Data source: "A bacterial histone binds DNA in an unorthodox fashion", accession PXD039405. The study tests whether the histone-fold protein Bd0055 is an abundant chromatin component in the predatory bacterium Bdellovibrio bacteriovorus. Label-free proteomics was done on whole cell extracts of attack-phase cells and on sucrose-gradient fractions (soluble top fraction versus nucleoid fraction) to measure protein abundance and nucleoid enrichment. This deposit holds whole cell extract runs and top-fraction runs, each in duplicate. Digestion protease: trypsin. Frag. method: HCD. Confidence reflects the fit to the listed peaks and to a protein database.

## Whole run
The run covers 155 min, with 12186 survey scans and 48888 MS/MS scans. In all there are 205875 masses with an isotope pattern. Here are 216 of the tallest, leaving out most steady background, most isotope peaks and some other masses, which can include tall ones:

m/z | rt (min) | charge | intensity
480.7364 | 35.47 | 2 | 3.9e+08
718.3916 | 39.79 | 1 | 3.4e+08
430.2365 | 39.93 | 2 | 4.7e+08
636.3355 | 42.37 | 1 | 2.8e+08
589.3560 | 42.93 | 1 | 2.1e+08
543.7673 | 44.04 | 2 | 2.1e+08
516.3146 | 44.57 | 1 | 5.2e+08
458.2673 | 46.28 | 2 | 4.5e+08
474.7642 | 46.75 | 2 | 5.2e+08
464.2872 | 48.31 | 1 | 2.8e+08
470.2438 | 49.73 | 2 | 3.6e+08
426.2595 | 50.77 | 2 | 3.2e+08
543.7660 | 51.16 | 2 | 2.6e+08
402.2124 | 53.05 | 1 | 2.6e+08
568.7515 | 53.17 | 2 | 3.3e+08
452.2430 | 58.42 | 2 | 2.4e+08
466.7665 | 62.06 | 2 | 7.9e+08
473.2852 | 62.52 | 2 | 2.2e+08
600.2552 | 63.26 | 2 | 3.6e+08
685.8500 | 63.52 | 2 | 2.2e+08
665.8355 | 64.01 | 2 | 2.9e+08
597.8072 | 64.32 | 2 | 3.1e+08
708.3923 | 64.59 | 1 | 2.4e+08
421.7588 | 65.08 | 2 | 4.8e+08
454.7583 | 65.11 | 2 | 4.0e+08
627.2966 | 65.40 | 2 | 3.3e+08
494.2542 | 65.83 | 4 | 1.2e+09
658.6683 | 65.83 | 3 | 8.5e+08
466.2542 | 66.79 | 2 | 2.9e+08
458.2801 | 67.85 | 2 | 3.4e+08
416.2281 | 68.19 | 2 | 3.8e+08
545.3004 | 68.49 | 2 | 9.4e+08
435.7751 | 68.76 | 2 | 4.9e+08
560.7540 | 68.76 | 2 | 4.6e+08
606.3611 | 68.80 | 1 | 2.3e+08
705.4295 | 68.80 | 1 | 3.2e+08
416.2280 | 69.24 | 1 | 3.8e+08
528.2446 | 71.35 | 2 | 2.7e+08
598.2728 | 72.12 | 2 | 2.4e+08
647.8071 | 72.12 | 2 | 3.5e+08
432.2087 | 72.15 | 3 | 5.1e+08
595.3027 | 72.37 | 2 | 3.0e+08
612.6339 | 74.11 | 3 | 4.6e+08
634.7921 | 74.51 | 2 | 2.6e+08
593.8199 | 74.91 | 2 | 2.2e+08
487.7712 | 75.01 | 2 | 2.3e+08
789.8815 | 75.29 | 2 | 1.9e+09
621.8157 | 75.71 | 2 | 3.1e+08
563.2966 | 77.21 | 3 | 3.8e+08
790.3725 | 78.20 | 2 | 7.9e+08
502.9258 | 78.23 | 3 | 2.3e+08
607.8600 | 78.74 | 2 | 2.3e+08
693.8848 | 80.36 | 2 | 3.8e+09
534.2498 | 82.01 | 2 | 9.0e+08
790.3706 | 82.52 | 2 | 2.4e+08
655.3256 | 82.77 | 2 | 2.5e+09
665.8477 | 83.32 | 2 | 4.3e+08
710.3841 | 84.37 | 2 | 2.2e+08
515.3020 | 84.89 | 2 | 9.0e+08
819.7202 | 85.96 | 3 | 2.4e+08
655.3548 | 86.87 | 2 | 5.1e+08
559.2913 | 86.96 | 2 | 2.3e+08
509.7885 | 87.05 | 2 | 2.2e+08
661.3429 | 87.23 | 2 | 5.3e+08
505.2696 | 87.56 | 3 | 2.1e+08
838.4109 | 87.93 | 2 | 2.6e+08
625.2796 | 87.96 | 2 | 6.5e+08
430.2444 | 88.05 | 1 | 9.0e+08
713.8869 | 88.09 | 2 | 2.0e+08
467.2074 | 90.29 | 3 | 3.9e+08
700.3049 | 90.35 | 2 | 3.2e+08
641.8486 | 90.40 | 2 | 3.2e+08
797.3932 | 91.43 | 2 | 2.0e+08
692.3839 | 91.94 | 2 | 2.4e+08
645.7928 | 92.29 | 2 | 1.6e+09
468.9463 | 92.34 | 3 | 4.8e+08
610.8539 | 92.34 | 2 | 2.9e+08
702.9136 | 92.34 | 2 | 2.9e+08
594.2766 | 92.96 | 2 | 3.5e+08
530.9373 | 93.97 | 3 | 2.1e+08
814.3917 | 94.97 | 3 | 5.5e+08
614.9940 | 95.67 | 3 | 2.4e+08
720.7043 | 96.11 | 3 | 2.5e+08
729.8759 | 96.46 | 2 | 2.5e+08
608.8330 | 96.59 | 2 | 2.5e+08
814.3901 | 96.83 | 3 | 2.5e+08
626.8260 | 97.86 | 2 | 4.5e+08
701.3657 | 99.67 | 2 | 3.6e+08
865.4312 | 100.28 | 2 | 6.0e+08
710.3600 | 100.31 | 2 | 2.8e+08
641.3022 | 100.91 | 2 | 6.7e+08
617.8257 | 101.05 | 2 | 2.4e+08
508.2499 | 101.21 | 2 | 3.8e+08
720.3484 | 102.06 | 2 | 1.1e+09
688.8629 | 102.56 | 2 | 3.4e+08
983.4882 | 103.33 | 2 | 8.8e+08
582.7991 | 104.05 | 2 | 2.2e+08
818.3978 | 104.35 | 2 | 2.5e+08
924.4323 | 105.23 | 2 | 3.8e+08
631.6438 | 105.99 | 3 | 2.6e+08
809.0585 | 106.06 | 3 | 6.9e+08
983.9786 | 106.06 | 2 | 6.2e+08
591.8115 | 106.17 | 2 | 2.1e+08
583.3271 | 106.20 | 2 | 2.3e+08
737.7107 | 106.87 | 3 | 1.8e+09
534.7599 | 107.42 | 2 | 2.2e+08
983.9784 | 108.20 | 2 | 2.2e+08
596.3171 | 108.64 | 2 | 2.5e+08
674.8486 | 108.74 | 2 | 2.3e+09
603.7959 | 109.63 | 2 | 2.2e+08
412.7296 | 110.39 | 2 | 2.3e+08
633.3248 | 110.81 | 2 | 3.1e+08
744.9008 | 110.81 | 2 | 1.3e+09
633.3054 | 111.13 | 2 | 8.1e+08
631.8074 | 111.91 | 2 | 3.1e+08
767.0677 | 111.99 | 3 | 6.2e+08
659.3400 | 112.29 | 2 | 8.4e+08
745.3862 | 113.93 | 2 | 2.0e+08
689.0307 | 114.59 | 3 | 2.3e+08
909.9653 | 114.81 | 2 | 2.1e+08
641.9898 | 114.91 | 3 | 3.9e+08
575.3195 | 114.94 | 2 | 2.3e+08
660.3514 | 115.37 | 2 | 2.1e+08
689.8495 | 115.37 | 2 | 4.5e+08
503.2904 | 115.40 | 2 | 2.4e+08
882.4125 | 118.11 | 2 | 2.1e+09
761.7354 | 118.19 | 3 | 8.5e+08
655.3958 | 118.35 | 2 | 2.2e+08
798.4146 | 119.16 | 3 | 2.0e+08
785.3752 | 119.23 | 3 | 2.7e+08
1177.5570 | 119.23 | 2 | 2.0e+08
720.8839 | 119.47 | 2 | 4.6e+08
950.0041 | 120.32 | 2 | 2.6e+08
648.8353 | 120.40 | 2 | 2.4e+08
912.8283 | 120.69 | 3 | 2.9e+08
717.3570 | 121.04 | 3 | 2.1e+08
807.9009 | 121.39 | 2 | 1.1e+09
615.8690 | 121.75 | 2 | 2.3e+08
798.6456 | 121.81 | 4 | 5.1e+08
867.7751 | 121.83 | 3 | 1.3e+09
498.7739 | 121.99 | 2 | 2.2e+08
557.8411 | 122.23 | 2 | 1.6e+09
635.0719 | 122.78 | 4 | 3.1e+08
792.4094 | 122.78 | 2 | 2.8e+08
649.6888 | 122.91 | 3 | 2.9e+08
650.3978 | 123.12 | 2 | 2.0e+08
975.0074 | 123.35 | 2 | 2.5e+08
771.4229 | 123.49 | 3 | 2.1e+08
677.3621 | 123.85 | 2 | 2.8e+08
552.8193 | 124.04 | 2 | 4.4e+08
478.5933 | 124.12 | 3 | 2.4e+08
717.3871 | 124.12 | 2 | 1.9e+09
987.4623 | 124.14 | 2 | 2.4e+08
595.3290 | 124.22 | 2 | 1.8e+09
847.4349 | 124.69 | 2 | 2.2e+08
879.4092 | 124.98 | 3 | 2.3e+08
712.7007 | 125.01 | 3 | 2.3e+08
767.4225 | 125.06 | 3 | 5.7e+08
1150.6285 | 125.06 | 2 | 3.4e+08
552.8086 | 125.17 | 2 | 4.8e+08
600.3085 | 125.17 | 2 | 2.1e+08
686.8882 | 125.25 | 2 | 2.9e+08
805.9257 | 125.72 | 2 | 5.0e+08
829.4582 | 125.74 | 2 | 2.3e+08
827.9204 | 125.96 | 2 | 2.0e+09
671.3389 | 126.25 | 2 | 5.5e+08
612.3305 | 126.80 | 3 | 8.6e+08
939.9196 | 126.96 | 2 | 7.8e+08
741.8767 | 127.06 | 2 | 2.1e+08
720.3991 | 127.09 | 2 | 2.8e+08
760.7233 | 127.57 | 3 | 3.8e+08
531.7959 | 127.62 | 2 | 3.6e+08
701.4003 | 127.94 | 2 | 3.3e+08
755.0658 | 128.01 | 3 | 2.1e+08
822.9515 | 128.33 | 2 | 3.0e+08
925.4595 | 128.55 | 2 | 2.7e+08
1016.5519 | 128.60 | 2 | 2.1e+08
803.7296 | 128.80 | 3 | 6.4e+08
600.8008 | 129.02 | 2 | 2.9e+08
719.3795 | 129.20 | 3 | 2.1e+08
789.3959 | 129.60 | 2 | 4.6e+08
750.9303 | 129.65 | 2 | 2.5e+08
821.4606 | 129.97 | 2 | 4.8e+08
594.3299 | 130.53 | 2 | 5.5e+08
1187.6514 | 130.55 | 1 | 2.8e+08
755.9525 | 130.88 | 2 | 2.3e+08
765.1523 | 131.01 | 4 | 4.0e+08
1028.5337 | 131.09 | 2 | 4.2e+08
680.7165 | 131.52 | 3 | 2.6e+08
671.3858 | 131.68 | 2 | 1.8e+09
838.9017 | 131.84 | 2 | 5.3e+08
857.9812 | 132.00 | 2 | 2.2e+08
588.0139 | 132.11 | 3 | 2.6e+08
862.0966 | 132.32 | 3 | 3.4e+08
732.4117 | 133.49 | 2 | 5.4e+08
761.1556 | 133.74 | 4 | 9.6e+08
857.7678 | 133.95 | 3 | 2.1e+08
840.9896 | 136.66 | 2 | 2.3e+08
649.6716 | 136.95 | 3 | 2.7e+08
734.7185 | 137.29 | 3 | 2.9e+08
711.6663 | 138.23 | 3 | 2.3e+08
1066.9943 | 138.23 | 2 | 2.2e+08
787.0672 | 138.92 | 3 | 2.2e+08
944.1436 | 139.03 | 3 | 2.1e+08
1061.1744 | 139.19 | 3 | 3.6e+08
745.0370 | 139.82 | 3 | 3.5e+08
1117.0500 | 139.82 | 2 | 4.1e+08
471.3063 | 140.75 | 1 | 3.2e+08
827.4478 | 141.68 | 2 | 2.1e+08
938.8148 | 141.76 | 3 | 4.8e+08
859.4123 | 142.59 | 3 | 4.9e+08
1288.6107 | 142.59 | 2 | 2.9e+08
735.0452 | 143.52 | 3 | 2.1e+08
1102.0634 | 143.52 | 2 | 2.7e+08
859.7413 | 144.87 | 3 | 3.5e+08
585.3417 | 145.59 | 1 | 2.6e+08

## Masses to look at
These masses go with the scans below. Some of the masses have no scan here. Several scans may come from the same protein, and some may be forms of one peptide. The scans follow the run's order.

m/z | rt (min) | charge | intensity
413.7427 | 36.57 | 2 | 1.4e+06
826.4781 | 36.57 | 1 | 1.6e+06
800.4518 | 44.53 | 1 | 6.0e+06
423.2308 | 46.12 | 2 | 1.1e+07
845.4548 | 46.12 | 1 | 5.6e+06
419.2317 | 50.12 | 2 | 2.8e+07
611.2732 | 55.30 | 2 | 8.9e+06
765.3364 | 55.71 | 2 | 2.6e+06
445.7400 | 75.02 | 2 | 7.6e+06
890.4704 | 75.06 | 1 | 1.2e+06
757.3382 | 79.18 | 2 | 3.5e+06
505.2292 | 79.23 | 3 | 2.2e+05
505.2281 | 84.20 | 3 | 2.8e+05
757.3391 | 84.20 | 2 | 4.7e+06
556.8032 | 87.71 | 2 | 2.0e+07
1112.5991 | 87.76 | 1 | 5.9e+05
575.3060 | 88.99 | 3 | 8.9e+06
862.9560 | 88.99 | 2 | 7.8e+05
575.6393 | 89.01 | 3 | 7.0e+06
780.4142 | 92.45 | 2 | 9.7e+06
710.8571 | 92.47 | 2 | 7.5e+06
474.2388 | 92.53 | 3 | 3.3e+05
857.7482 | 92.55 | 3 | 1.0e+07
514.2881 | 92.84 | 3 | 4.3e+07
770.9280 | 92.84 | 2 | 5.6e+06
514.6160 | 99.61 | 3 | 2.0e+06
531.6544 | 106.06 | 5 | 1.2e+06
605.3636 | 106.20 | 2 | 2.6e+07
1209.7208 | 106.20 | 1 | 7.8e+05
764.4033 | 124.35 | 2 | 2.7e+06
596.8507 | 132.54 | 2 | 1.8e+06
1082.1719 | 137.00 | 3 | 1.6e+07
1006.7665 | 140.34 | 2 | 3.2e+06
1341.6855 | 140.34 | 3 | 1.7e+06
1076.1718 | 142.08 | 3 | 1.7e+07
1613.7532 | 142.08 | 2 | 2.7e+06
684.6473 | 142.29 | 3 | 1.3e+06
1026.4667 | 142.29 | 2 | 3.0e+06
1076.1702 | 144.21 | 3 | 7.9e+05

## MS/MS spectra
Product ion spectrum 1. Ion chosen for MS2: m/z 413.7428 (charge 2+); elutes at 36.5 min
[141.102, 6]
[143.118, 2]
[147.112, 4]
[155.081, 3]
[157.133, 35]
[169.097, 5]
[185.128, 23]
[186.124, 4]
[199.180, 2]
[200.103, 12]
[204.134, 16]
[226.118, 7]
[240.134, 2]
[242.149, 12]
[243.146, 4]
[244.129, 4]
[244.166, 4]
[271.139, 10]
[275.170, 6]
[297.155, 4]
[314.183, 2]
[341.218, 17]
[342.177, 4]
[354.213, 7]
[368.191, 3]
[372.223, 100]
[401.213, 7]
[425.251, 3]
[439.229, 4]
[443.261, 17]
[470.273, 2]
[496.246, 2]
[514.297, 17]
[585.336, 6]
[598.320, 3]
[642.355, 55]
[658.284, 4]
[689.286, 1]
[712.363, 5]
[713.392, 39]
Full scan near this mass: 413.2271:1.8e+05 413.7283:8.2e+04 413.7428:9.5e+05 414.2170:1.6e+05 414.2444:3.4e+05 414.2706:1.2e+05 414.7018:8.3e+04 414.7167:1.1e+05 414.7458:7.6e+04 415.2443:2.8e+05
Top hit: IAGAAAPAGK
Assignment confidence: 99%
Ion assignments:
141.102 internal AP-28
147.112 y1
157.133 a2
169.097 internal AP
185.128 b2
186.124 y2-18
200.103 internal AGA
204.134 y2
226.118 internal PAG
240.134 internal AAP
242.149 b3
271.139 internal AGAA
275.170 y3
297.155 internal APAG
354.213 y4-18
372.223 y4
443.261 y5
514.297 y6
585.336 y7
642.355 y8
713.392 y9

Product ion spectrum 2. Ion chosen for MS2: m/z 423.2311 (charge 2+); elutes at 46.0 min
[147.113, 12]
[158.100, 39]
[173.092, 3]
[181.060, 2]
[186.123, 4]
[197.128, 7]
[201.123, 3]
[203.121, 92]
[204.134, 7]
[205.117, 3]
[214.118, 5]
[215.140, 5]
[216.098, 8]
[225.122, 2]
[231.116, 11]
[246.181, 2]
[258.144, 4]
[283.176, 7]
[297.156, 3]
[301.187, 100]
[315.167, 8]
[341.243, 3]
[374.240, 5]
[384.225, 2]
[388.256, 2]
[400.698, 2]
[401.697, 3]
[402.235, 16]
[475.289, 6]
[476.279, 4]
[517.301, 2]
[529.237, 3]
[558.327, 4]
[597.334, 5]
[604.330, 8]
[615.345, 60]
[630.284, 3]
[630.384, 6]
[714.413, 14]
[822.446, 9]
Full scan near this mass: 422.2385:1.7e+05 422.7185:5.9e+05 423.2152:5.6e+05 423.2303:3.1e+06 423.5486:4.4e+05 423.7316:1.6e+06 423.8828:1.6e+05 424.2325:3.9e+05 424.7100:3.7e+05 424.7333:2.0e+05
Top hit: MVGGVTPGK
Assignment confidence: 99%
Ion assignments:
147.113 y1
186.123 y2-18
201.123 internal VT
203.121 a2
204.134 y2
214.118 internal VGG
231.116 b2
258.144 internal GVT
283.176 y3-18
301.187 y3
315.167 internal GGVT
384.225 y4-18
402.235 y4
558.327 y6
597.334 y7-18
615.345 y7
714.413 y8

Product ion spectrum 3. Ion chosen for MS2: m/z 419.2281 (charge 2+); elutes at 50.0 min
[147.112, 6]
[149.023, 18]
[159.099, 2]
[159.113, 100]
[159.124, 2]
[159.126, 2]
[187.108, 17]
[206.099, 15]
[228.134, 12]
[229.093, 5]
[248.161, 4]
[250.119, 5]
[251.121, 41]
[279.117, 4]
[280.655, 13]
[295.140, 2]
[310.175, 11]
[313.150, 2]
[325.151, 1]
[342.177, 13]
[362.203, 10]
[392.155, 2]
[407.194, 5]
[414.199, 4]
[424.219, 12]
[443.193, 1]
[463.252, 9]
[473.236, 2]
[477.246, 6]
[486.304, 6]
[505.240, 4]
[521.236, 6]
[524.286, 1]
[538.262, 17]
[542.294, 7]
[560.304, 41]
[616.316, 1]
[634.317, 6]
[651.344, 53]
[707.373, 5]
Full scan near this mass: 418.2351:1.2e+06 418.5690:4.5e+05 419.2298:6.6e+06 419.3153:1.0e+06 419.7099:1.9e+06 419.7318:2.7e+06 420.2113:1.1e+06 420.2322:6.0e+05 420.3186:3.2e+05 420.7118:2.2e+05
Top hit: SVLNNYK
Assignment confidence: 99%
Ion assignments:
147.112 y1
159.113 a2
187.108 b2
228.134 internal LN
229.093 internal NN
310.175 y2
342.177 internal LNN
392.155 internal NNY
407.194 y3-17
424.219 y3
505.240 internal LNNY
521.236 y4-17
538.262 y4
634.317 y5-17
651.344 y5
Probably co-isolated: MFPTNTK [z=2] - y2 248.161, b2 279.117, y3 362.203, y4 463.252, y5 560.304, y6 707.373

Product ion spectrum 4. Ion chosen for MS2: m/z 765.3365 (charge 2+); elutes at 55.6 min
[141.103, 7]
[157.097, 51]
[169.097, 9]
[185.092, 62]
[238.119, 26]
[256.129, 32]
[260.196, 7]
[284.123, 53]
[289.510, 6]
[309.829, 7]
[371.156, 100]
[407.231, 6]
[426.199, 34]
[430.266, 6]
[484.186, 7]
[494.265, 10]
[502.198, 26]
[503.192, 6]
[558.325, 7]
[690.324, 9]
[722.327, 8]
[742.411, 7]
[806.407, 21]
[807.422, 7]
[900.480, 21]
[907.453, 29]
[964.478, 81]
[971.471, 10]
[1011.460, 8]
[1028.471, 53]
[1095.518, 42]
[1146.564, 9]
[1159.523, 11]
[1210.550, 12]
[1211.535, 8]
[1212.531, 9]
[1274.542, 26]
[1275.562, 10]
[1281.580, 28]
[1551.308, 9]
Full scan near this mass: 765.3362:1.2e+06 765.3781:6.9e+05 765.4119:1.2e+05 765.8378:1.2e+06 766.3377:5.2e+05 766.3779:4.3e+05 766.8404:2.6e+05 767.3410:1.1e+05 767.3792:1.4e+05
Top hit: SPADMGTTM[+15.9949]QSM[+15.9949]LK
Assignment confidence: 99%
Ion assignments:
141.103 internal PA-28
157.097 a2
169.097 internal PA
185.092 b2
238.119 b3-18
256.129 b3
260.196 y2
284.123 internal PAD
371.156 b4
407.231 y3
430.266 y4-64
484.186 b5-18
494.265 y4
502.198 b5
558.325 y5-64
806.407 y7-64
907.453 y8-64
964.478 y9-64
1011.460 y9-17
1028.471 y9
1095.518 y10-64
1159.523 y10
1210.550 y11-64
1274.542 y11
1281.580 y12-64

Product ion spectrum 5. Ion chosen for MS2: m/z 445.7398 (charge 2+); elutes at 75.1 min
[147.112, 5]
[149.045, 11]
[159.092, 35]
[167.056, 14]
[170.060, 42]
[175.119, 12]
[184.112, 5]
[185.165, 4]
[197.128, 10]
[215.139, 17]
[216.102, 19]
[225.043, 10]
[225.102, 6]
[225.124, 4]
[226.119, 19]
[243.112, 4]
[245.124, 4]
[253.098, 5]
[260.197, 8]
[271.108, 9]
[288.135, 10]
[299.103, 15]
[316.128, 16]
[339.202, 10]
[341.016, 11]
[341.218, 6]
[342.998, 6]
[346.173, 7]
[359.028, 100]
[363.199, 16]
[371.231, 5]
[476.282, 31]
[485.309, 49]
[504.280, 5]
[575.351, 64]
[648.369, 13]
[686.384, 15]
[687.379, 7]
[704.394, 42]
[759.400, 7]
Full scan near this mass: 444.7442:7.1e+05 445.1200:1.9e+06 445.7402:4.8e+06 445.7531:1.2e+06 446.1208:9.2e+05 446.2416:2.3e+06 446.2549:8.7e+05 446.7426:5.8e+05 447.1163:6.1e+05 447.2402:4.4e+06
Top hit: WEVITSR
Assignment confidence: 99%
Ion assignments:
159.092 imm(W)
175.119 y1
245.124 y2-17
288.135 a2
316.128 b2
346.173 y3-17
363.199 y3
476.282 y4
575.351 y5
686.384 y6-18
704.394 y6

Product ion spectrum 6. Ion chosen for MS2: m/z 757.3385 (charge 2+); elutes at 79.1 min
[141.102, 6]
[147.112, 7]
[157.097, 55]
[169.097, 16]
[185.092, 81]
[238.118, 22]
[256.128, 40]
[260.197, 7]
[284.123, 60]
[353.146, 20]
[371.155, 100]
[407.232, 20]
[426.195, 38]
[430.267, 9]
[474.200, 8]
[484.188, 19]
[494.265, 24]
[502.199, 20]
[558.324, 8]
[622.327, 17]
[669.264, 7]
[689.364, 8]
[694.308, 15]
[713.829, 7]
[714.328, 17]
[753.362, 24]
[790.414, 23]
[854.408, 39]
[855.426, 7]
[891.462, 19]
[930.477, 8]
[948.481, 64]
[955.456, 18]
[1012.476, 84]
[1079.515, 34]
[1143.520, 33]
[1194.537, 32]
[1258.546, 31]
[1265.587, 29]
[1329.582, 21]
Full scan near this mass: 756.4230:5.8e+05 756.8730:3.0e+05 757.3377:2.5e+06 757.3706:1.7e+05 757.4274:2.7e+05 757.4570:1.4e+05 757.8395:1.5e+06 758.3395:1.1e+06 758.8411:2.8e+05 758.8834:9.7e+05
Against scan 4, the neutral mass is about 16.00 Da lighter. Shared peaks include scan 4's b2, b3, b4, b5, y2, y3 and y4. Shifted by that mass: scan 4's y9 to 1012.476, y10 to 1143.520, y11 to 1258.546.
Top hit: SPADMGTTMQSM[+15.9949]LK
Assignment confidence: 99%
Ion assignments:
141.102 internal PA-28
147.112 y1
157.097 a2
169.097 internal PA
185.092 b2
238.118 b3-18
256.128 b3
260.197 y2
284.123 internal PAD
353.146 b4-18
371.155 b4
407.232 y3
430.267 y4-64
474.200 a5
484.188 b5-18
494.265 y4
502.199 b5
558.324 y5-64
622.327 y5
689.364 y6-64
753.362 y6
790.414 y7-64
854.408 y7
891.462 y8-64
948.481 y9-64
955.456 y8
1012.476 y9
1079.515 y10-64
1143.520 y10
1258.546 y11
1265.587 y12-64
1329.582 y12

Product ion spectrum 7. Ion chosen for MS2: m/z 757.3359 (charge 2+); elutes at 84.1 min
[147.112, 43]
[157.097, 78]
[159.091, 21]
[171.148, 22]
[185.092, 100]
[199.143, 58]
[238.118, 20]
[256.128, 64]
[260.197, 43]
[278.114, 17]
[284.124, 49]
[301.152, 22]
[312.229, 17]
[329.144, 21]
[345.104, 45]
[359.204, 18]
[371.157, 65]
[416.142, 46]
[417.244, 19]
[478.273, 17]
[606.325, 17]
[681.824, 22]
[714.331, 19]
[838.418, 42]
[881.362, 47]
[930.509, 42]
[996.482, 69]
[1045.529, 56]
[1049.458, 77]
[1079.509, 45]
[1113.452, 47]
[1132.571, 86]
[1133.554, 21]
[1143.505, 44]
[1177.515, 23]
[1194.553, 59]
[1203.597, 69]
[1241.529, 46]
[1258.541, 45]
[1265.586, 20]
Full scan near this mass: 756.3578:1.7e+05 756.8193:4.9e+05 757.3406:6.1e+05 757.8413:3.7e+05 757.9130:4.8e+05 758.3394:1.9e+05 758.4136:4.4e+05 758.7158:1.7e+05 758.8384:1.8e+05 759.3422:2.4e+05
The same precursor as scan 6, but 5 min later. A modification may sit on another residue here, which would move the fragments between the two sites. Recurring here: scan 6's b2, b3, b4, y1, y2, y10 and y11.
Top hit: SPADM[+15.9949]GTTMQSMLK
Assignment confidence: 98%
Ion assignments:
147.112 y1
157.097 a2
185.092 b2
238.118 b3-18
256.128 b3
260.197 y2
284.124 internal PAD
371.157 b4
478.273 y4
606.325 y5
838.418 y7
996.482 y9
1143.505 y10
1194.553 y11-64
1241.529 y11-17
1258.541 y11
1265.586 y12-64

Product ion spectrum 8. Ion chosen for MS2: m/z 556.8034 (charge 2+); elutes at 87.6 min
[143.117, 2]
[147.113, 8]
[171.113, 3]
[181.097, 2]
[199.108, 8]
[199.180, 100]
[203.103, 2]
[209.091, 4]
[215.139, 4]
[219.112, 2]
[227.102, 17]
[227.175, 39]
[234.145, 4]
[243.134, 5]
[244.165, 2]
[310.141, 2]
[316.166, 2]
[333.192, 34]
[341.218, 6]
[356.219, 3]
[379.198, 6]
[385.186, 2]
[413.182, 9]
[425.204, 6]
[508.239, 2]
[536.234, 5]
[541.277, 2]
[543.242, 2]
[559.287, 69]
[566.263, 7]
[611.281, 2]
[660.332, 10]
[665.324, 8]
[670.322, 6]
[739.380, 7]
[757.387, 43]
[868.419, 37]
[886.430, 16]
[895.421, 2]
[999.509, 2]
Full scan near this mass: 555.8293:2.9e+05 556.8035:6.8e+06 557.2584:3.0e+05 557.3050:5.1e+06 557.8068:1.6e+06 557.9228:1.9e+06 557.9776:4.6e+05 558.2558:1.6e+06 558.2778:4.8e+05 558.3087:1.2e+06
Top hit: LIEPTPEWK
Assignment confidence: 99%
Ion assignments:
147.113 y1
171.113 internal PT-28
181.097 internal PT-18
199.108 internal PT
199.180 a2
209.091 internal EP-18
215.139 internal IE-28
227.102 internal EP
227.175 b2
243.134 internal IE
316.166 y2-17
333.192 y2
356.219 b3
379.198 y6(2+)
413.182 internal PEW
425.204 internal EPTP
541.277 y4-18
559.287 y4
611.281 internal PTPEW
660.332 y5
739.380 y6-18
757.387 y6
868.419 y7-18
886.430 y7
999.509 y8

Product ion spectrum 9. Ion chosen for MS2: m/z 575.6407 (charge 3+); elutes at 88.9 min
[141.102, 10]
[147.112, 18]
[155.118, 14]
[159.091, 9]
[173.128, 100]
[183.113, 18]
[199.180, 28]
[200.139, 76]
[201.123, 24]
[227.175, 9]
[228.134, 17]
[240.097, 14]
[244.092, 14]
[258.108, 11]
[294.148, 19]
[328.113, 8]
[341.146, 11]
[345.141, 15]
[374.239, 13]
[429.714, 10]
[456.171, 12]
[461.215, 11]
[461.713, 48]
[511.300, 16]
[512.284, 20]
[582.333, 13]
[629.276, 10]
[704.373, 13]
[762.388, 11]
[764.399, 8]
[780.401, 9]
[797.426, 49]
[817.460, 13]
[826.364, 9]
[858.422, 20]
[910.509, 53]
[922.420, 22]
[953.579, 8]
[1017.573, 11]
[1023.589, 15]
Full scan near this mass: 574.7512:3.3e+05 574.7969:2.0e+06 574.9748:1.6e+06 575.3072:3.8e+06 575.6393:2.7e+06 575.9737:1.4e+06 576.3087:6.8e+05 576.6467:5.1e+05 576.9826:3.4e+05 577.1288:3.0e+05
Top hit: NIETDQILSQAHNLK selected as M+1
Assignment confidence: 90%
Ion assignments:
147.112 y1
200.139 a2
228.134 b2
345.141 internal TDQ
374.239 y3
511.300 y4
582.333 y5
780.401 y7-17
797.426 y7
910.509 y8
1023.589 y9

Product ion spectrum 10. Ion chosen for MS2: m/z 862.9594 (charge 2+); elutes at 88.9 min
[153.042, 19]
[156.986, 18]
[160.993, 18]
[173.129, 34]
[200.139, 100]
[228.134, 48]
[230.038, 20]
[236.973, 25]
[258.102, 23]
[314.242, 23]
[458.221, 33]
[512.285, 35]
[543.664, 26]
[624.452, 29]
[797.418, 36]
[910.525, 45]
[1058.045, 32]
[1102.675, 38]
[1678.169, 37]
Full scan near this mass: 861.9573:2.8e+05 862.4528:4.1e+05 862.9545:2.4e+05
Top hit: NIETDQILSQAHNLK selected as M+1
Assignment confidence: 80%
Ion assignments:
200.139 a2
228.134 b2
458.221 b4
797.418 y7
910.525 y8

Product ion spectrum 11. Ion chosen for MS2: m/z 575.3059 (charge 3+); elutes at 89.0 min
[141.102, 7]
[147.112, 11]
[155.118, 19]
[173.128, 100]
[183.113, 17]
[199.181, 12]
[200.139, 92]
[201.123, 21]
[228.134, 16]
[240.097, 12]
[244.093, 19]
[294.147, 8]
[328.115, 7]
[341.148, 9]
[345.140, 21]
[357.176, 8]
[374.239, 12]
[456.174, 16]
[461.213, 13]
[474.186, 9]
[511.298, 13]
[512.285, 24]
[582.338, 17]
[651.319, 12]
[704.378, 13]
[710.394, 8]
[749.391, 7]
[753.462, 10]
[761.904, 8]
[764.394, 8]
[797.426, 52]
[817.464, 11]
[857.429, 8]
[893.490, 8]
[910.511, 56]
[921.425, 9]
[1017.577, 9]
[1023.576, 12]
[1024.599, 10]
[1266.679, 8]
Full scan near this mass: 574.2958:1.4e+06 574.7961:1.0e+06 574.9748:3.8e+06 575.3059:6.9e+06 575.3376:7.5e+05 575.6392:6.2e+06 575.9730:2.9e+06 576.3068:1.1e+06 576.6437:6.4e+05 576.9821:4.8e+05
Top hit: NIETDQILSQAHNLK
Assignment confidence: 99%
Ion assignments:
147.112 y1
173.128 internal LS-28
183.113 internal LS-18
200.139 a2
201.123 internal LS
228.134 b2
244.093 internal DQ
345.140 internal TDQ
357.176 b3
374.239 y3
474.186 internal ETDQ
511.298 y4
582.338 y5
710.394 y6
797.426 y7
893.490 y8-17
910.511 y8
1266.679 y11

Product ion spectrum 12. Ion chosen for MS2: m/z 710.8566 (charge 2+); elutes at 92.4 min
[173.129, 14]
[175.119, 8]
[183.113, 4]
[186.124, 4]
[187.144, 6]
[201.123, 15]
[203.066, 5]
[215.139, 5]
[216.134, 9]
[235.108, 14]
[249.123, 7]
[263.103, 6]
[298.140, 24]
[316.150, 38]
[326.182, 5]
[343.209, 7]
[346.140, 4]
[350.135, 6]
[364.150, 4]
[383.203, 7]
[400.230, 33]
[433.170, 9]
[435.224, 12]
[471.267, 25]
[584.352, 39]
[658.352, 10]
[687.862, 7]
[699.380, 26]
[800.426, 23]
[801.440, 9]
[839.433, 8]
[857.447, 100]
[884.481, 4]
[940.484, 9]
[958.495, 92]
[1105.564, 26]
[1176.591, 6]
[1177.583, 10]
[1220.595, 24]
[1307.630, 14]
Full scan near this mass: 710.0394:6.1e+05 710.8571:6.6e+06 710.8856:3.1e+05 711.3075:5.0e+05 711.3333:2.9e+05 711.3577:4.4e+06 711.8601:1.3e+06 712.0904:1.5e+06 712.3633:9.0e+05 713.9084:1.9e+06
Top hit: LSDFTGTDLAGPAR
Assignment confidence: 99%
Ion assignments:
173.129 a2
175.119 y1
183.113 b2-18
201.123 b2
203.066 internal SD
235.108 internal DF-28
249.123 internal FT
263.103 internal DF
298.140 b3-18
316.150 b3
326.182 y3-17
343.209 y3
346.140 internal DFT-18
350.135 internal SDF
364.150 internal DFT
383.203 y4-17
400.230 y4
471.267 y5
584.352 y6
699.380 y7
800.426 y8
839.433 y9-18
857.447 y9
940.484 y10-18
958.495 y10
1105.564 y11
1220.595 y12
1307.630 y13

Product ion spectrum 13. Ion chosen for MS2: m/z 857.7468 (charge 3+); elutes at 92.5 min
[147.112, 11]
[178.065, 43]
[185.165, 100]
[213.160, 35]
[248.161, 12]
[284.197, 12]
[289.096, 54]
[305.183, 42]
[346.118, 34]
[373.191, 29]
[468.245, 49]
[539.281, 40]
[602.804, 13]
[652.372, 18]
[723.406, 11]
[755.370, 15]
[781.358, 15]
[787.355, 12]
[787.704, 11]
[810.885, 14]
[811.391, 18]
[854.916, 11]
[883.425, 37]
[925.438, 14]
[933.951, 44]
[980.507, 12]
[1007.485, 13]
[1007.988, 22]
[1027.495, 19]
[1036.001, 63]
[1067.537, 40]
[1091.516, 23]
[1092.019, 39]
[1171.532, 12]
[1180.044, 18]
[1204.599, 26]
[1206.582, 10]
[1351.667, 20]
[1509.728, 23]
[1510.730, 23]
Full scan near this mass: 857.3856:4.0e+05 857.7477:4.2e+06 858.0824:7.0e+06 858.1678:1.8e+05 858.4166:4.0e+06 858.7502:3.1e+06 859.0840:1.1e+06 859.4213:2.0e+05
Top hit: VIC[+57.0215]QGFTGAQGTFHSEQALAYGTK
Assignment confidence: 70%
Other contenders: VIC[+57.0215]QGFTGAQGTFHSEQAIAYGTK (confidence 25%)
Ion assignments for the first candidate:
147.112 y1
185.165 a2
213.160 b2
248.161 y2
289.096 internal C[+57.0215]Q
305.183 y3
346.118 internal C[+57.0215]QG
373.191 b3
468.245 y4
539.281 y5
602.804 y11(2+)
652.372 y6
723.406 y7
755.370 y14(2+)
787.355 b15-18(2+)
810.885 y15-17(2+)
811.391 y15-17(2+) M+1
854.916 y16(2+)
883.425 y17(2+)
925.438 y18-17(2+)
933.951 y18(2+)
980.507 y9
1007.485 y19(2+)
1007.988 b19-18(2+)
1027.495 y20-17(2+)
1036.001 y20(2+)
1067.537 y10
1091.516 y21-17(2+)
1092.019 y21-17(2+) M+1
1171.532 y22-17(2+)
1180.044 y22(2+)
1204.599 y11
1351.667 y12
1509.728 y14
1510.730 y14 M+1

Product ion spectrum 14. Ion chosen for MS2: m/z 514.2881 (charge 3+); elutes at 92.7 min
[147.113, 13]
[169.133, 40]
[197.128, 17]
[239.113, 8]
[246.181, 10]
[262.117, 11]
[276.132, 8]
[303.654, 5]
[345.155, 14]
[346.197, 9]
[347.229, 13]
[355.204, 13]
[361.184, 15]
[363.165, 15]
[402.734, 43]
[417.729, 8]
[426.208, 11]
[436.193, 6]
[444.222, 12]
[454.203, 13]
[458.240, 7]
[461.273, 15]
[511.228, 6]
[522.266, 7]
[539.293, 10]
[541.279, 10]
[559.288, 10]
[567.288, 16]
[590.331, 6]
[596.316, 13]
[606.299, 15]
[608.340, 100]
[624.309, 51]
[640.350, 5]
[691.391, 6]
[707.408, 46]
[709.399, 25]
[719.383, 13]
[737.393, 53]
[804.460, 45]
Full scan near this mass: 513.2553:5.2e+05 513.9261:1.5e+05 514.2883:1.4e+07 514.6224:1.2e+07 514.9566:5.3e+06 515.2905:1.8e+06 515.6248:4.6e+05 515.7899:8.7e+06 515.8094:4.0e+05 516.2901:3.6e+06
Top hit: GGTTHIGLPVFNTVK
Assignment confidence: 99%
Ion assignments:
147.113 y1
169.133 internal PV-28
197.128 internal PV
239.113 internal TH
246.181 y2
262.117 internal FN
303.654 b7-18(2+)
345.155 internal FNT-18
347.229 y3
361.184 internal VFN
363.165 internal FNT
402.734 y7(2+)
417.729 b9(2+)
426.208 a5
436.193 b5-18
454.203 b5
458.240 internal PVFN
461.273 y4
539.293 a6
559.288 internal PVFNT
567.288 b6
590.331 y5-18
596.316 a7
606.299 b7-18
608.340 y5
624.309 b7
707.408 y6
709.399 a8
719.383 b8-18
737.393 b8
804.460 y7

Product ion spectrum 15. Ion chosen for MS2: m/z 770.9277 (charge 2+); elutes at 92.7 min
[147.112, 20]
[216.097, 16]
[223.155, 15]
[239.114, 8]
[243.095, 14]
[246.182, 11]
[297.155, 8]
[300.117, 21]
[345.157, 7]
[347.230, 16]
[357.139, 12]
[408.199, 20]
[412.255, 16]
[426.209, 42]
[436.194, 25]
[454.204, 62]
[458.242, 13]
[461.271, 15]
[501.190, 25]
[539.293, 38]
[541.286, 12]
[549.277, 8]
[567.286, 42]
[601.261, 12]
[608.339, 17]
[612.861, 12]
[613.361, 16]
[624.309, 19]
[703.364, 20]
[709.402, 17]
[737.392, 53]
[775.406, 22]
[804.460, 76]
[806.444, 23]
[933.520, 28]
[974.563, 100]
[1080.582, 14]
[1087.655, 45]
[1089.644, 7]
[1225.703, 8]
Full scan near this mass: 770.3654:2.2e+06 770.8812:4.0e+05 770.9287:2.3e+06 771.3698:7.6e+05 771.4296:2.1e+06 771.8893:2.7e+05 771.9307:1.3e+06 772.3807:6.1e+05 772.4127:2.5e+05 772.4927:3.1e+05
Same neutral mass as scan 14, at another charge and at about the same time. Recurring here: that scan's b7, b8, y1, y2, y3, y4, y5 and y7.
Top hit: GGTTHIGLPVFNTVK
Assignment confidence: 99%
Ion assignments:
147.112 y1
216.097 b3
239.114 internal TH
246.182 y2
347.230 y3
426.209 a5
436.194 b5-18
454.204 b5
458.242 internal PVFN
461.271 y4
539.293 a6
549.277 b6-18
567.286 b6
608.339 y5
612.861 y11(2+)
613.361 y11(2+) M+1
624.309 b7
709.402 a8
737.392 b8
804.460 y7
933.520 b10
974.563 y9
1080.582 b11
1087.655 y10

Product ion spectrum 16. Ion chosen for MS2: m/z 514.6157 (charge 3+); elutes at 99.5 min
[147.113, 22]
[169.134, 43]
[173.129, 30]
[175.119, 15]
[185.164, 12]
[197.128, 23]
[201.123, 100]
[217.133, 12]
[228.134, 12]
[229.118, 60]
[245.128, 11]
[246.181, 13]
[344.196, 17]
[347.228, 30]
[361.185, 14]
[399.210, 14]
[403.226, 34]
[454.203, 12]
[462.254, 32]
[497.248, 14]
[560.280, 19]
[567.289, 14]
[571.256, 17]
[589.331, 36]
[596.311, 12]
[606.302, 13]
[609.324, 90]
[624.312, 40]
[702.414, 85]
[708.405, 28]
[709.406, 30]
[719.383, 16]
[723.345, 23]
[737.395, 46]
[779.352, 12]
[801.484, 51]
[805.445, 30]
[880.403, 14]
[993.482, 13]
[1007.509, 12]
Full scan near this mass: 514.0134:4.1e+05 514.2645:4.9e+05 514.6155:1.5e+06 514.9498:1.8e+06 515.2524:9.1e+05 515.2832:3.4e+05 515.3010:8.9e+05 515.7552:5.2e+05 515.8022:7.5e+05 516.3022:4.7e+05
Relative to scan 14, the neutral mass is about 0.98 Da heavier. The peaks in common include scan 14's b5, b6, b7, b8, y1, y2 and y3. Shifted by that mass, divided by the ion's charge: scan 14's y4 to 462.254, y5 to 609.324, y7 to 805.445, y7(2+) to 403.226.
Top hit: GGTTHIGLPVFN[+0.9840]TVK
Assignment confidence: 99%
Ion assignments:
147.113 y1
246.181 y2
344.196 internal PVF
347.228 y3
403.226 y7(2+)
454.203 b5
462.254 y4
567.289 b6
596.311 a7
606.302 b7-18
609.324 y5
624.312 b7
719.383 b8-18
737.395 b8
805.445 y7

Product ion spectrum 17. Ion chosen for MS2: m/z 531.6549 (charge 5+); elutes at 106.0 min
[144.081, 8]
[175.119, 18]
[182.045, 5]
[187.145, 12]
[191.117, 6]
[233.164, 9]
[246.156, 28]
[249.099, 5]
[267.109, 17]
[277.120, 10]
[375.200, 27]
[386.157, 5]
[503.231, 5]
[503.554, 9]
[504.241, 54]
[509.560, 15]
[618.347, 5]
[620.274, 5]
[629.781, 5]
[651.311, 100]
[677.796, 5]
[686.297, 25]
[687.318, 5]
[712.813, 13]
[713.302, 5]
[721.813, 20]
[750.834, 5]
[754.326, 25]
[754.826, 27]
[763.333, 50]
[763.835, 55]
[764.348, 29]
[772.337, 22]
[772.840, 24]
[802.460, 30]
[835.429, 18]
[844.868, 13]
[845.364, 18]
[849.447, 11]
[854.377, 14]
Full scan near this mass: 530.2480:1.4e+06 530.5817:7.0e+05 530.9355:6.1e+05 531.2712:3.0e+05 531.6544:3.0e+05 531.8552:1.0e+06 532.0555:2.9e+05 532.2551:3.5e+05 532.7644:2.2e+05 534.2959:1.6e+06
Top hit: EHHVDSLGHMNNATYLALFEEAR
Assignment confidence: 99%
Ion assignments:
175.119 y1
246.156 y2
249.099 b2-18
267.109 b2
277.120 internal FE
375.200 y3
386.157 b3-18
503.231 b4
504.241 y4
620.274 b11-18(2+)
651.311 y5
686.297 b12(2+)
712.813 b13-18(2+)
713.302 b13-17(2+)
721.813 b13(2+)
763.333 b14-18(2+)
763.835 b14-18(2+) M+1
772.337 b14(2+)
772.840 b14(2+) M+1
835.429 y7
844.868 b15-18(2+)
845.364 b15-17(2+)

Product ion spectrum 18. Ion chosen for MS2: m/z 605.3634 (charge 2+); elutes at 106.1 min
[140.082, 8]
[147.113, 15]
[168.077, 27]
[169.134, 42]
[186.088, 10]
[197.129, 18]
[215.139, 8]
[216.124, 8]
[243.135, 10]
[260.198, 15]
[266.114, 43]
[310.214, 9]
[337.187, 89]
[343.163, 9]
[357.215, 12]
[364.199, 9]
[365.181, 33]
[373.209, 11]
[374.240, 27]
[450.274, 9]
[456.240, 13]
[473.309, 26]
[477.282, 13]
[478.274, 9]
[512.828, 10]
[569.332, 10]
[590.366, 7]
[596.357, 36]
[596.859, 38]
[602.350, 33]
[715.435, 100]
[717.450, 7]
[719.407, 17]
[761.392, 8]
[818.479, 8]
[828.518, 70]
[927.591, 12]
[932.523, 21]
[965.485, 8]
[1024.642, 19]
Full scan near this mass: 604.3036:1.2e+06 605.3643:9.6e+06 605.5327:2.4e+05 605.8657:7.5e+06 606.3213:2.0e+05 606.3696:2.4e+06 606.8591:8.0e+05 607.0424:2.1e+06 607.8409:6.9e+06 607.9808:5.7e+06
Top hit: QGPVILEVNLK
Assignment confidence: 99%
Ion assignments:
147.113 y1
168.077 b2-18
169.134 internal PV-28
186.088 b2
197.129 internal PV
215.139 internal LE-28
243.135 internal LE
260.198 y2
266.114 b3-17
310.214 internal PVI
343.163 internal EVN
357.215 y3-17
364.199 b4-18
365.181 b4-17
374.240 y3
473.309 y4
477.282 b5-18
512.828 y9(2+)
590.366 b6-18
596.357 prec-18(2+)
596.859 prec-18(2+) M+1
602.350 y5
715.435 y6
719.407 b7-18
818.479 b8-18
828.518 y7
927.591 y8
932.523 b9-18
1024.642 y9

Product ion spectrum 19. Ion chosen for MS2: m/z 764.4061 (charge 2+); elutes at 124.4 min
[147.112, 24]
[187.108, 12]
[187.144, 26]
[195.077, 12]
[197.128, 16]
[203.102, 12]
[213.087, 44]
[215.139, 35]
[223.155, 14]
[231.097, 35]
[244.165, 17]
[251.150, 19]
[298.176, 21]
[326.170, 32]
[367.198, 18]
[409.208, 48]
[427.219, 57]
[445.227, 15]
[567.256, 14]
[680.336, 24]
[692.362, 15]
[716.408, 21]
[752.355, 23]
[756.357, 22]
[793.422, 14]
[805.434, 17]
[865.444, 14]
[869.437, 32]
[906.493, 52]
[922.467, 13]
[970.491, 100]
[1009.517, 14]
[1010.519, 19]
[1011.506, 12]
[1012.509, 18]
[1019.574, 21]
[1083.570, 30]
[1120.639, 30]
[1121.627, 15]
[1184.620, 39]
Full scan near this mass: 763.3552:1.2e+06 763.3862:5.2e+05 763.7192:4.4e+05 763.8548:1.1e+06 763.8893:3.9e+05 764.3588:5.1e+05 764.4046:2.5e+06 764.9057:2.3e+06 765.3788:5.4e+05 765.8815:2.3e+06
Top hit: ETITITLEM[+15.9949]LGYK
Assignment confidence: 99%
Ion assignments:
147.112 y1
187.144 internal TI-28
197.128 internal TI-18
203.102 a2
213.087 b2-18
215.139 internal TI
231.097 b2
326.170 b3-18
367.198 y3
427.219 b4-18
445.227 b4
692.362 y6-64
756.357 y6
869.437 y7
906.493 y8-64
970.491 y8
1019.574 y9-64
1083.570 y9
1184.620 y10

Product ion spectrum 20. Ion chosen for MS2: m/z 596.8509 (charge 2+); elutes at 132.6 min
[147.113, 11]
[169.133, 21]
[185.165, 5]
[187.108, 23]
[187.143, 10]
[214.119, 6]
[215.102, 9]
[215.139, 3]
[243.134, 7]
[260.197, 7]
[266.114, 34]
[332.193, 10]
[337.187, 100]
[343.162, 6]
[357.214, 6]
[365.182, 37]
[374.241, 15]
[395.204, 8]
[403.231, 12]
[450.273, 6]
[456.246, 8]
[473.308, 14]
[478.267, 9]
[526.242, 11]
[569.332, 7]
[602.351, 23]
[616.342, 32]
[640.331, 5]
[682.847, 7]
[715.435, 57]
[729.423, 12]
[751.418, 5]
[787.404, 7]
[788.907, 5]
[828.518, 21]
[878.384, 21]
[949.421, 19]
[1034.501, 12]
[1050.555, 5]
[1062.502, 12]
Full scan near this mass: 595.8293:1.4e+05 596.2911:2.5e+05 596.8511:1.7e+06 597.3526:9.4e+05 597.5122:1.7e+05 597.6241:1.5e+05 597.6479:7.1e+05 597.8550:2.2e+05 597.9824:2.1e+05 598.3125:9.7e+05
Against scan 18, this peptide measures about 17.02 Da lighter. The peaks in common include scan 18's y1, y2, y3, y4, y5, y6 and y7.
Top hit: [-17.0265]-QGPVILEVNLK
Assignment confidence: 99%
Ion assignments:
147.113 y1
260.197 y2
266.114 b3
337.187 a4
343.162 internal EVN
357.214 y3-17
365.182 b4
374.241 y3
450.273 a5
456.246 internal LEVN
473.308 y4
478.267 b5
602.351 y5
715.435 y6
828.518 y7

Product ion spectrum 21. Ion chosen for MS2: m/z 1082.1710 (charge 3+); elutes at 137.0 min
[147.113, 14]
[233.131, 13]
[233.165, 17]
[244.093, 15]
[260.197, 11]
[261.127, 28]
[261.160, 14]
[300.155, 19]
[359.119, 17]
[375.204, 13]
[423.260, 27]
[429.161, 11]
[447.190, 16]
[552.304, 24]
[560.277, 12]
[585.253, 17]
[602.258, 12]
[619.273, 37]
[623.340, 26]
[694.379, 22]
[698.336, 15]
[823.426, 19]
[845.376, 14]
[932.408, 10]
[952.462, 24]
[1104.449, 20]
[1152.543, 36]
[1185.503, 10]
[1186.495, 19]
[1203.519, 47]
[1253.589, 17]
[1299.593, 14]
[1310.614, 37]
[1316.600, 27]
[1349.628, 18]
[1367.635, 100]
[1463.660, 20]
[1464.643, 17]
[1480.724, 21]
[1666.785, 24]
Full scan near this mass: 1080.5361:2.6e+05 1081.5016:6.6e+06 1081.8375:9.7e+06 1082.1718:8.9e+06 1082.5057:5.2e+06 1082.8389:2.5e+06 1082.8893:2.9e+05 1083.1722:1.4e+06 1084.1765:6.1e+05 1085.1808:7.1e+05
Top hit: LFNEDPDTDGVIM[+15.9949]IGEIGGTAEEEAAEYIK selected as M+2
Assignment confidence: 99%
Ion assignments:
147.113 y1
233.131 internal IM[+15.9949]-28
233.165 a2
244.093 internal NE
260.197 y2
261.127 internal IM[+15.9949]
261.160 b2
300.155 internal IGE
359.119 internal NED
375.204 b3
423.260 y3
429.161 internal DPDT
447.190 internal M[+15.9949]IGE
552.304 y4
585.253 internal PDTDGV
619.273 b5
623.340 y5
694.379 y6
823.426 y7
932.408 b8
952.462 y8
1104.449 b10
1152.543 y10
1185.503 b11-18
1186.495 b11-17
1203.519 b11
1253.589 y11
1310.614 y12
1316.600 b12
1349.628 y13-18
1367.635 y13
1480.724 y14
1666.785 y16

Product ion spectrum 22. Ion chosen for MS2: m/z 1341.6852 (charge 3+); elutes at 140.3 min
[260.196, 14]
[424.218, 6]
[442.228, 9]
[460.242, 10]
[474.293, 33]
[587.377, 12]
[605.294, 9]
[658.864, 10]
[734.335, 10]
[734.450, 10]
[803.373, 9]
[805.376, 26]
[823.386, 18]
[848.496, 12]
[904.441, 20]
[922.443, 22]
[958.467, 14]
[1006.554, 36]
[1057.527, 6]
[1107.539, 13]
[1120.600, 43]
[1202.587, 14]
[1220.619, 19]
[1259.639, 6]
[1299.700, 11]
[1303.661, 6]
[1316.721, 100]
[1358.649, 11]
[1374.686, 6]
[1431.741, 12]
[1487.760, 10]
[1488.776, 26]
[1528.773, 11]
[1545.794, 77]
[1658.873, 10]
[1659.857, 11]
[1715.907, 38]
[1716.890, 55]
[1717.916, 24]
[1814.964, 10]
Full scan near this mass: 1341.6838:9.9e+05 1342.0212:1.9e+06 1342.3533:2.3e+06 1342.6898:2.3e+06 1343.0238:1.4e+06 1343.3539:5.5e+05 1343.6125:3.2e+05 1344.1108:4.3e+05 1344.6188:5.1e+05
Top hit: SGTLTYEAVGQLTALGIGQSTC[+57.0215]VGIGGDPVNGTNFIDVLK
Assignment confidence: 99%
Ion assignments:
260.196 y2
442.228 b5-18
460.242 b5
474.293 y4
587.377 y5
605.294 b6-18
658.864 y12(2+)
734.335 b7-18
734.450 y6
805.376 b8-18
823.386 b8
848.496 y7
904.441 b9-18
922.443 b9
1006.554 y9
1107.539 b11
1120.600 y10
1220.619 b12
1259.639 y25(2+)
1299.700 y12-17
1303.661 b13-18
1316.721 y12
1374.686 b14-18
1431.741 y13
1487.760 b15-18
1488.776 y14
1528.773 y15-17
1545.794 y15
1658.873 y16
1715.907 y17
1814.964 y18

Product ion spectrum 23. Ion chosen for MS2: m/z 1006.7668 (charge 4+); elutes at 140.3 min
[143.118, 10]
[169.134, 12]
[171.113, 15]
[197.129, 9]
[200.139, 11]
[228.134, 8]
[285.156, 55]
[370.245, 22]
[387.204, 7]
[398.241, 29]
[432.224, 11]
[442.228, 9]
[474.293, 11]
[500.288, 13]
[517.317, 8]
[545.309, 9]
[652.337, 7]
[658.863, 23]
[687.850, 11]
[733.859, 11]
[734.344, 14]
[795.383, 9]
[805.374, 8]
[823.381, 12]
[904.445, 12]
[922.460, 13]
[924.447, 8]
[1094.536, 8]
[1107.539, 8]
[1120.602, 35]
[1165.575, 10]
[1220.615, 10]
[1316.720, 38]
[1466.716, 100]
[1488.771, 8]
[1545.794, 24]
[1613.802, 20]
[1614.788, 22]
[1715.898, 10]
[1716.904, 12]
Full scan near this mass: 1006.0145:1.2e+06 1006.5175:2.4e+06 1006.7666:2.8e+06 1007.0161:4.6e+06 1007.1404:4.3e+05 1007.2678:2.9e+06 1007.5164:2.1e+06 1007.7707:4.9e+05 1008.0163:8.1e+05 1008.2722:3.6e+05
Top hit: SGTLTYEAVGQLTALGIGQSTC[+57.0215]VGIGGDPVNGTNFIDVLK selected as M+1
Assignment confidence: 90%
Ion assignments:
228.134 internal AVG
285.156 internal VGQ
398.241 internal VGQL
442.228 b5-18
474.293 y4
658.863 y12(2+)
734.344 b7-18
805.374 b8-18
823.381 b8
904.445 b9-18
922.460 b9
1107.539 b11
1120.602 y10
1165.575 y23-18(2+)
1220.615 b12
1316.720 y12
1488.771 y14
1545.794 y15
1715.898 y17
1716.904 y17 M+1

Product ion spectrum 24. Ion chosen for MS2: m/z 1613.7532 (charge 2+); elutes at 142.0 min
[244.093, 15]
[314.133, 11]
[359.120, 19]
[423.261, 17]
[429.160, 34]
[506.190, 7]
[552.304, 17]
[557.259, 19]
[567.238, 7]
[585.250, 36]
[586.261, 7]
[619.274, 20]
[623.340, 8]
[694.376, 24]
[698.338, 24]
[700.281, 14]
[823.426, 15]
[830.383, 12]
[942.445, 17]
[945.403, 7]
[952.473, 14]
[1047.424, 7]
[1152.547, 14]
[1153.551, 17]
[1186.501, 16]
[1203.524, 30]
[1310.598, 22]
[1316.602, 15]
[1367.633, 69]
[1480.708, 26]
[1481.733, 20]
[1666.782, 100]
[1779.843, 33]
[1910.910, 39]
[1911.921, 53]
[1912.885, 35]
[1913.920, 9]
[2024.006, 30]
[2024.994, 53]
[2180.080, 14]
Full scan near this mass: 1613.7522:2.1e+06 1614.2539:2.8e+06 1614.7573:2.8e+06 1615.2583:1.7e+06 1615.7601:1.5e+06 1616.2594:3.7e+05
Top hit: LFNEDPDTDGVIMIGEIGGTAEEEAAEYIK
Assignment confidence: 99%
Ion assignments:
244.093 internal NE
314.133 internal PDT
359.120 internal NED
423.261 y3
429.160 internal DPDT
506.190 internal FNED
552.304 y4
585.250 internal PDTDGV
619.274 b5
623.340 y5
694.376 y6
823.426 y7
952.473 y8
1047.424 b9
1152.547 y10
1153.551 y10 M+1
1186.501 b11-17
1203.524 b11
1310.598 y12
1316.602 b12
1367.633 y13
1480.708 y14
1666.782 y16
1779.843 y17
1910.910 y18
1911.921 y18 M+1
2024.006 y19
2024.994 y19 M+1
2180.080 y21

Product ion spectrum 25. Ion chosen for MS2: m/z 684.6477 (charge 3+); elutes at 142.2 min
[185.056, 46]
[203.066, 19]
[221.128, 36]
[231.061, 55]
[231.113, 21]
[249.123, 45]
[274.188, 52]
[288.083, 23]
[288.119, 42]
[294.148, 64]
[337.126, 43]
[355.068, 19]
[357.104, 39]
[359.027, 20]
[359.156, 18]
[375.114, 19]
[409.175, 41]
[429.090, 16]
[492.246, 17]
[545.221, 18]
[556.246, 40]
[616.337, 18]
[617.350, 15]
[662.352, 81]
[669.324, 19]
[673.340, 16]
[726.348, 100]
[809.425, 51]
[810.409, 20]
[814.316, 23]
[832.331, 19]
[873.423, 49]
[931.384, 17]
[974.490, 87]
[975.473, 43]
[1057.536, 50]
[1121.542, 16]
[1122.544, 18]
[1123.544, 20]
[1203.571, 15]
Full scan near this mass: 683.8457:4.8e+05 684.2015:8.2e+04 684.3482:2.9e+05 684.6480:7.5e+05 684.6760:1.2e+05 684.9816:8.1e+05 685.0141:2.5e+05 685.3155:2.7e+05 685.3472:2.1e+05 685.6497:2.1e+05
Top hit: DDGSVASEAVFTFGLFDM[+15.9949]K
Assignment confidence: 99%
Ion assignments:
203.066 a2
221.128 internal FT-28
231.061 b2
231.113 internal FT-18
249.123 internal FT
288.083 b3
288.119 internal ASE
294.148 y2
357.104 b4-18
359.156 internal DGSV
375.114 b4
409.175 y3
492.246 y4-64
545.221 b6
556.246 y4
662.352 y6-64
669.324 y5
726.348 y6
809.425 y7-64
814.316 b9-18
832.331 b9
873.423 y7
1057.536 y9-64
1121.542 y9
1122.544 y9 M+1
1123.544 y9 M+2
1203.571 y10-17

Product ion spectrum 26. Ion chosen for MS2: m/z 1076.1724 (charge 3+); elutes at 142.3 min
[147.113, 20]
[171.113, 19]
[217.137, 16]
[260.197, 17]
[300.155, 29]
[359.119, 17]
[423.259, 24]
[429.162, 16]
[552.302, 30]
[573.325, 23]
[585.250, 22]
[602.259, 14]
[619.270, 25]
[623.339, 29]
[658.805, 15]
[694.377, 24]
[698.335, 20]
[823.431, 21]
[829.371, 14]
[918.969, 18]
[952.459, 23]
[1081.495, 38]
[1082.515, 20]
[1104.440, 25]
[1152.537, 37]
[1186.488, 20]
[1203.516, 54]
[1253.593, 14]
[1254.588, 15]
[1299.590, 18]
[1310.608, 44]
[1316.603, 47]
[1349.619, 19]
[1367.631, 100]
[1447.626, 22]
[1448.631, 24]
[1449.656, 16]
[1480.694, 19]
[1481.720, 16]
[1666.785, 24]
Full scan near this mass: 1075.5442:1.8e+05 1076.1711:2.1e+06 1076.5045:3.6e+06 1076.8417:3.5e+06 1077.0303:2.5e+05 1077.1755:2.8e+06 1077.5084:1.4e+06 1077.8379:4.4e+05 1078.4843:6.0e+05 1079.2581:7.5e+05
Same neutral mass as scan 24, at another charge and at about the same time. The peaks in common include that scan's y4, y5, y6, y8, y10, y12, y13 and y16.
Top hit: LFNEDPDTDGVIMIGEIGGTAEEEAAEYIK
Assignment confidence: 99%
Ion assignments:
147.113 y1
171.113 internal IG
260.197 y2
300.155 internal IGE
359.119 internal NED
423.259 y3
429.162 internal DPDT
552.302 y4
585.250 internal PDTDGV
619.270 b5
623.339 y5
694.377 y6
952.459 y8
1081.495 y9
1104.440 b10
1152.537 y10
1186.488 b11-17
1203.516 b11
1253.593 y11
1254.588 y11 M+1
1310.608 y12
1316.603 b12
1349.619 y13-18
1367.631 y13
1447.626 b13
1448.631 b13 M+1
1666.785 y16

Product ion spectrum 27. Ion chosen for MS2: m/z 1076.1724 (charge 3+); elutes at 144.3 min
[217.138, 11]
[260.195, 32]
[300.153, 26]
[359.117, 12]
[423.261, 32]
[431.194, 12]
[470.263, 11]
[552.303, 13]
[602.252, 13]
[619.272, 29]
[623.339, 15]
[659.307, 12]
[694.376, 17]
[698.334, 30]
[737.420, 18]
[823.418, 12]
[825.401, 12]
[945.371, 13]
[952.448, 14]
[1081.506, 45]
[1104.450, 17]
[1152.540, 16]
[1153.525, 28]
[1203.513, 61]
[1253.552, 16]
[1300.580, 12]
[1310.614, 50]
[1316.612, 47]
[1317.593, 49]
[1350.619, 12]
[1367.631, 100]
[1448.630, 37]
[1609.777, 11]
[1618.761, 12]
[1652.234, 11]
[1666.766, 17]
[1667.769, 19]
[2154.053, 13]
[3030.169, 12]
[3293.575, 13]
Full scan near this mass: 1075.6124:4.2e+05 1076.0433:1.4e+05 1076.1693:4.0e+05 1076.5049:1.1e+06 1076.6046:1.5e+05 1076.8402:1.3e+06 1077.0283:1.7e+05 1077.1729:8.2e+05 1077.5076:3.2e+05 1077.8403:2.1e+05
The same precursor as scan 26, but 2 min later. Shared peaks include that scan's y5, y6, y8, y9, y10, y12, y13 and y16.
Top hit: LFNEDPDTDGVIMIGEIGGTAEEEAAEYIK
Assignment confidence: 99%
Ion assignments:
260.195 y2
300.153 internal IGE
359.117 internal NED
423.261 y3
431.194 internal MIGE
552.303 y4
602.252 b5-17
619.272 b5
623.339 y5
694.376 y6
823.418 y7
952.448 y8
1081.506 y9
1104.450 b10
1152.540 y10
1203.513 b11
1310.614 y12
1316.612 b12
1350.619 y13-17
1367.631 y13
1609.777 y15
1666.766 y16
1667.769 y16 M+1

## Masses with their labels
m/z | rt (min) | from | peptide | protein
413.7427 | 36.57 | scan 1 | IAGAAAPAGK | sucD
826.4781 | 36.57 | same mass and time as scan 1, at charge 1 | IAGAAAPAGK | sucD
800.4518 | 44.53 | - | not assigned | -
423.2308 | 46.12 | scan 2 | MVGGVTPGK | sucD
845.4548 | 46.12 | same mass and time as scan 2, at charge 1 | MVGGVTPGK | sucD
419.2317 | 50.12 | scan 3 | SVLNNYK | Thioesterase (Q6MIP9)
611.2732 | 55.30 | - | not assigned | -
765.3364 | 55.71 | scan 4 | SPADMGTTM[+15.9949]QSM[+15.9949]LK | sucD
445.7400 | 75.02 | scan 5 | WEVITSR | Thioesterase (Q6MIP9)
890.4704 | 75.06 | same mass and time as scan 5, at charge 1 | WEVITSR | Thioesterase (Q6MIP9)
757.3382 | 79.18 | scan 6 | SPADMGTTMQSM[+15.9949]LK | sucD
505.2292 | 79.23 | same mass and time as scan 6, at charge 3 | SPADMGTTMQSM[+15.9949]LK | sucD
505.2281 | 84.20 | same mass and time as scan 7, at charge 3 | SPADM[+15.9949]GTTMQSMLK | sucD
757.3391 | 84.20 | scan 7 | SPADM[+15.9949]GTTMQSMLK | sucD
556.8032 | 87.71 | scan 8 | LIEPTPEWK | Thioesterase (Q6MIP9)
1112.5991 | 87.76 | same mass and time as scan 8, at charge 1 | LIEPTPEWK | Thioesterase (Q6MIP9)
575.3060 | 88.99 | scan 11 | NIETDQILSQAHNLK | Putative membrane protein (Q6ML68)
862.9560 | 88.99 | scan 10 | NIETDQILSQAHNLK selected as M+1 (uncertain) | Putative membrane protein (Q6ML68), if the peptide is right
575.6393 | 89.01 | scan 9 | NIETDQILSQAHNLK selected as M+1 | Putative membrane protein (Q6ML68)
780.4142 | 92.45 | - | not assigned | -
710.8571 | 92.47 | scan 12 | LSDFTGTDLAGPAR | Putative membrane protein (Q6ML68)
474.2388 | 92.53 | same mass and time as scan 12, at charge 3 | LSDFTGTDLAGPAR | Putative membrane protein (Q6ML68)
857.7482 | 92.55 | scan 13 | VIC[+57.0215]QGFTGAQGTFHSEQALAYGTK (I or L uncertain) | sucD
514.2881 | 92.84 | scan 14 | GGTTHIGLPVFNTVK | sucD
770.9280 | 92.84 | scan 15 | GGTTHIGLPVFNTVK | sucD
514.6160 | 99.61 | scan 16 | GGTTHIGLPVFN[+0.9840]TVK | sucD
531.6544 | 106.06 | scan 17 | EHHVDSLGHMNNATYLALFEEAR | Thioesterase (Q6MIP9)
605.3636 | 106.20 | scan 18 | QGPVILEVNLK | Thioesterase (Q6MIP9)
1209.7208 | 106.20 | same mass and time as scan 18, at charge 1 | QGPVILEVNLK | Thioesterase (Q6MIP9)
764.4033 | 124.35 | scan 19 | ETITITLEM[+15.9949]LGYK | Thioesterase (Q6MIP9)
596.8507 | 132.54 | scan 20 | [-17.0265]-QGPVILEVNLK | Thioesterase (Q6MIP9)
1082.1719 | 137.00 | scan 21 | LFNEDPDTDGVIM[+15.9949]IGEIGGTAEEEAAEYIK selected as M+2 | sucD
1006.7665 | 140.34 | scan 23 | SGTLTYEAVGQLTALGIGQSTC[+57.0215]VGIGGDPVNGTNFIDVLK selected as M+1 | sucD
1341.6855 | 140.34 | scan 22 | SGTLTYEAVGQLTALGIGQSTC[+57.0215]VGIGGDPVNGTNFIDVLK | sucD
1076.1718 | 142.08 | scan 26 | LFNEDPDTDGVIMIGEIGGTAEEEAAEYIK | sucD
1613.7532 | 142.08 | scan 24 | LFNEDPDTDGVIMIGEIGGTAEEEAAEYIK | sucD
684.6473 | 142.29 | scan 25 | DDGSVASEAVFTFGLFDM[+15.9949]K | Thioesterase (Q6MIP9)
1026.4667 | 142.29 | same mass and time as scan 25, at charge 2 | DDGSVASEAVFTFGLFDM[+15.9949]K | Thioesterase (Q6MIP9)
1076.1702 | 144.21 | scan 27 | LFNEDPDTDGVIMIGEIGGTAEEEAAEYIK | sucD

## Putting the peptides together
- Scans 1, 2, 4, 6, 7, 13, 14, 15, 16, 21, 22, 23, 24, 26 and 27: 7 peptides of Succinate--CoA ligase [ADP-forming] subunit alpha (sucD, Q6MGW0). These scans cover residues 11-58, 154-223, 234-243 and 276-289 of its 290 residues.
- Scans 3, 5, 8, 17, 18, 19, 20 and 25: 7 peptides of Thioesterase (Bd3102, Q6MIP9). These scans cover residues 2-8, 13-42, 54-64, 73-85, 98-116 and 120-128 of its 134 residues.
- Scans 9, 11 and 12: 2 peptides of Putative membrane protein (Bd2150, Q6ML68). These scans cover residues 95-109 and 119-132 of its 345 residues. Scan 10 may belong here too.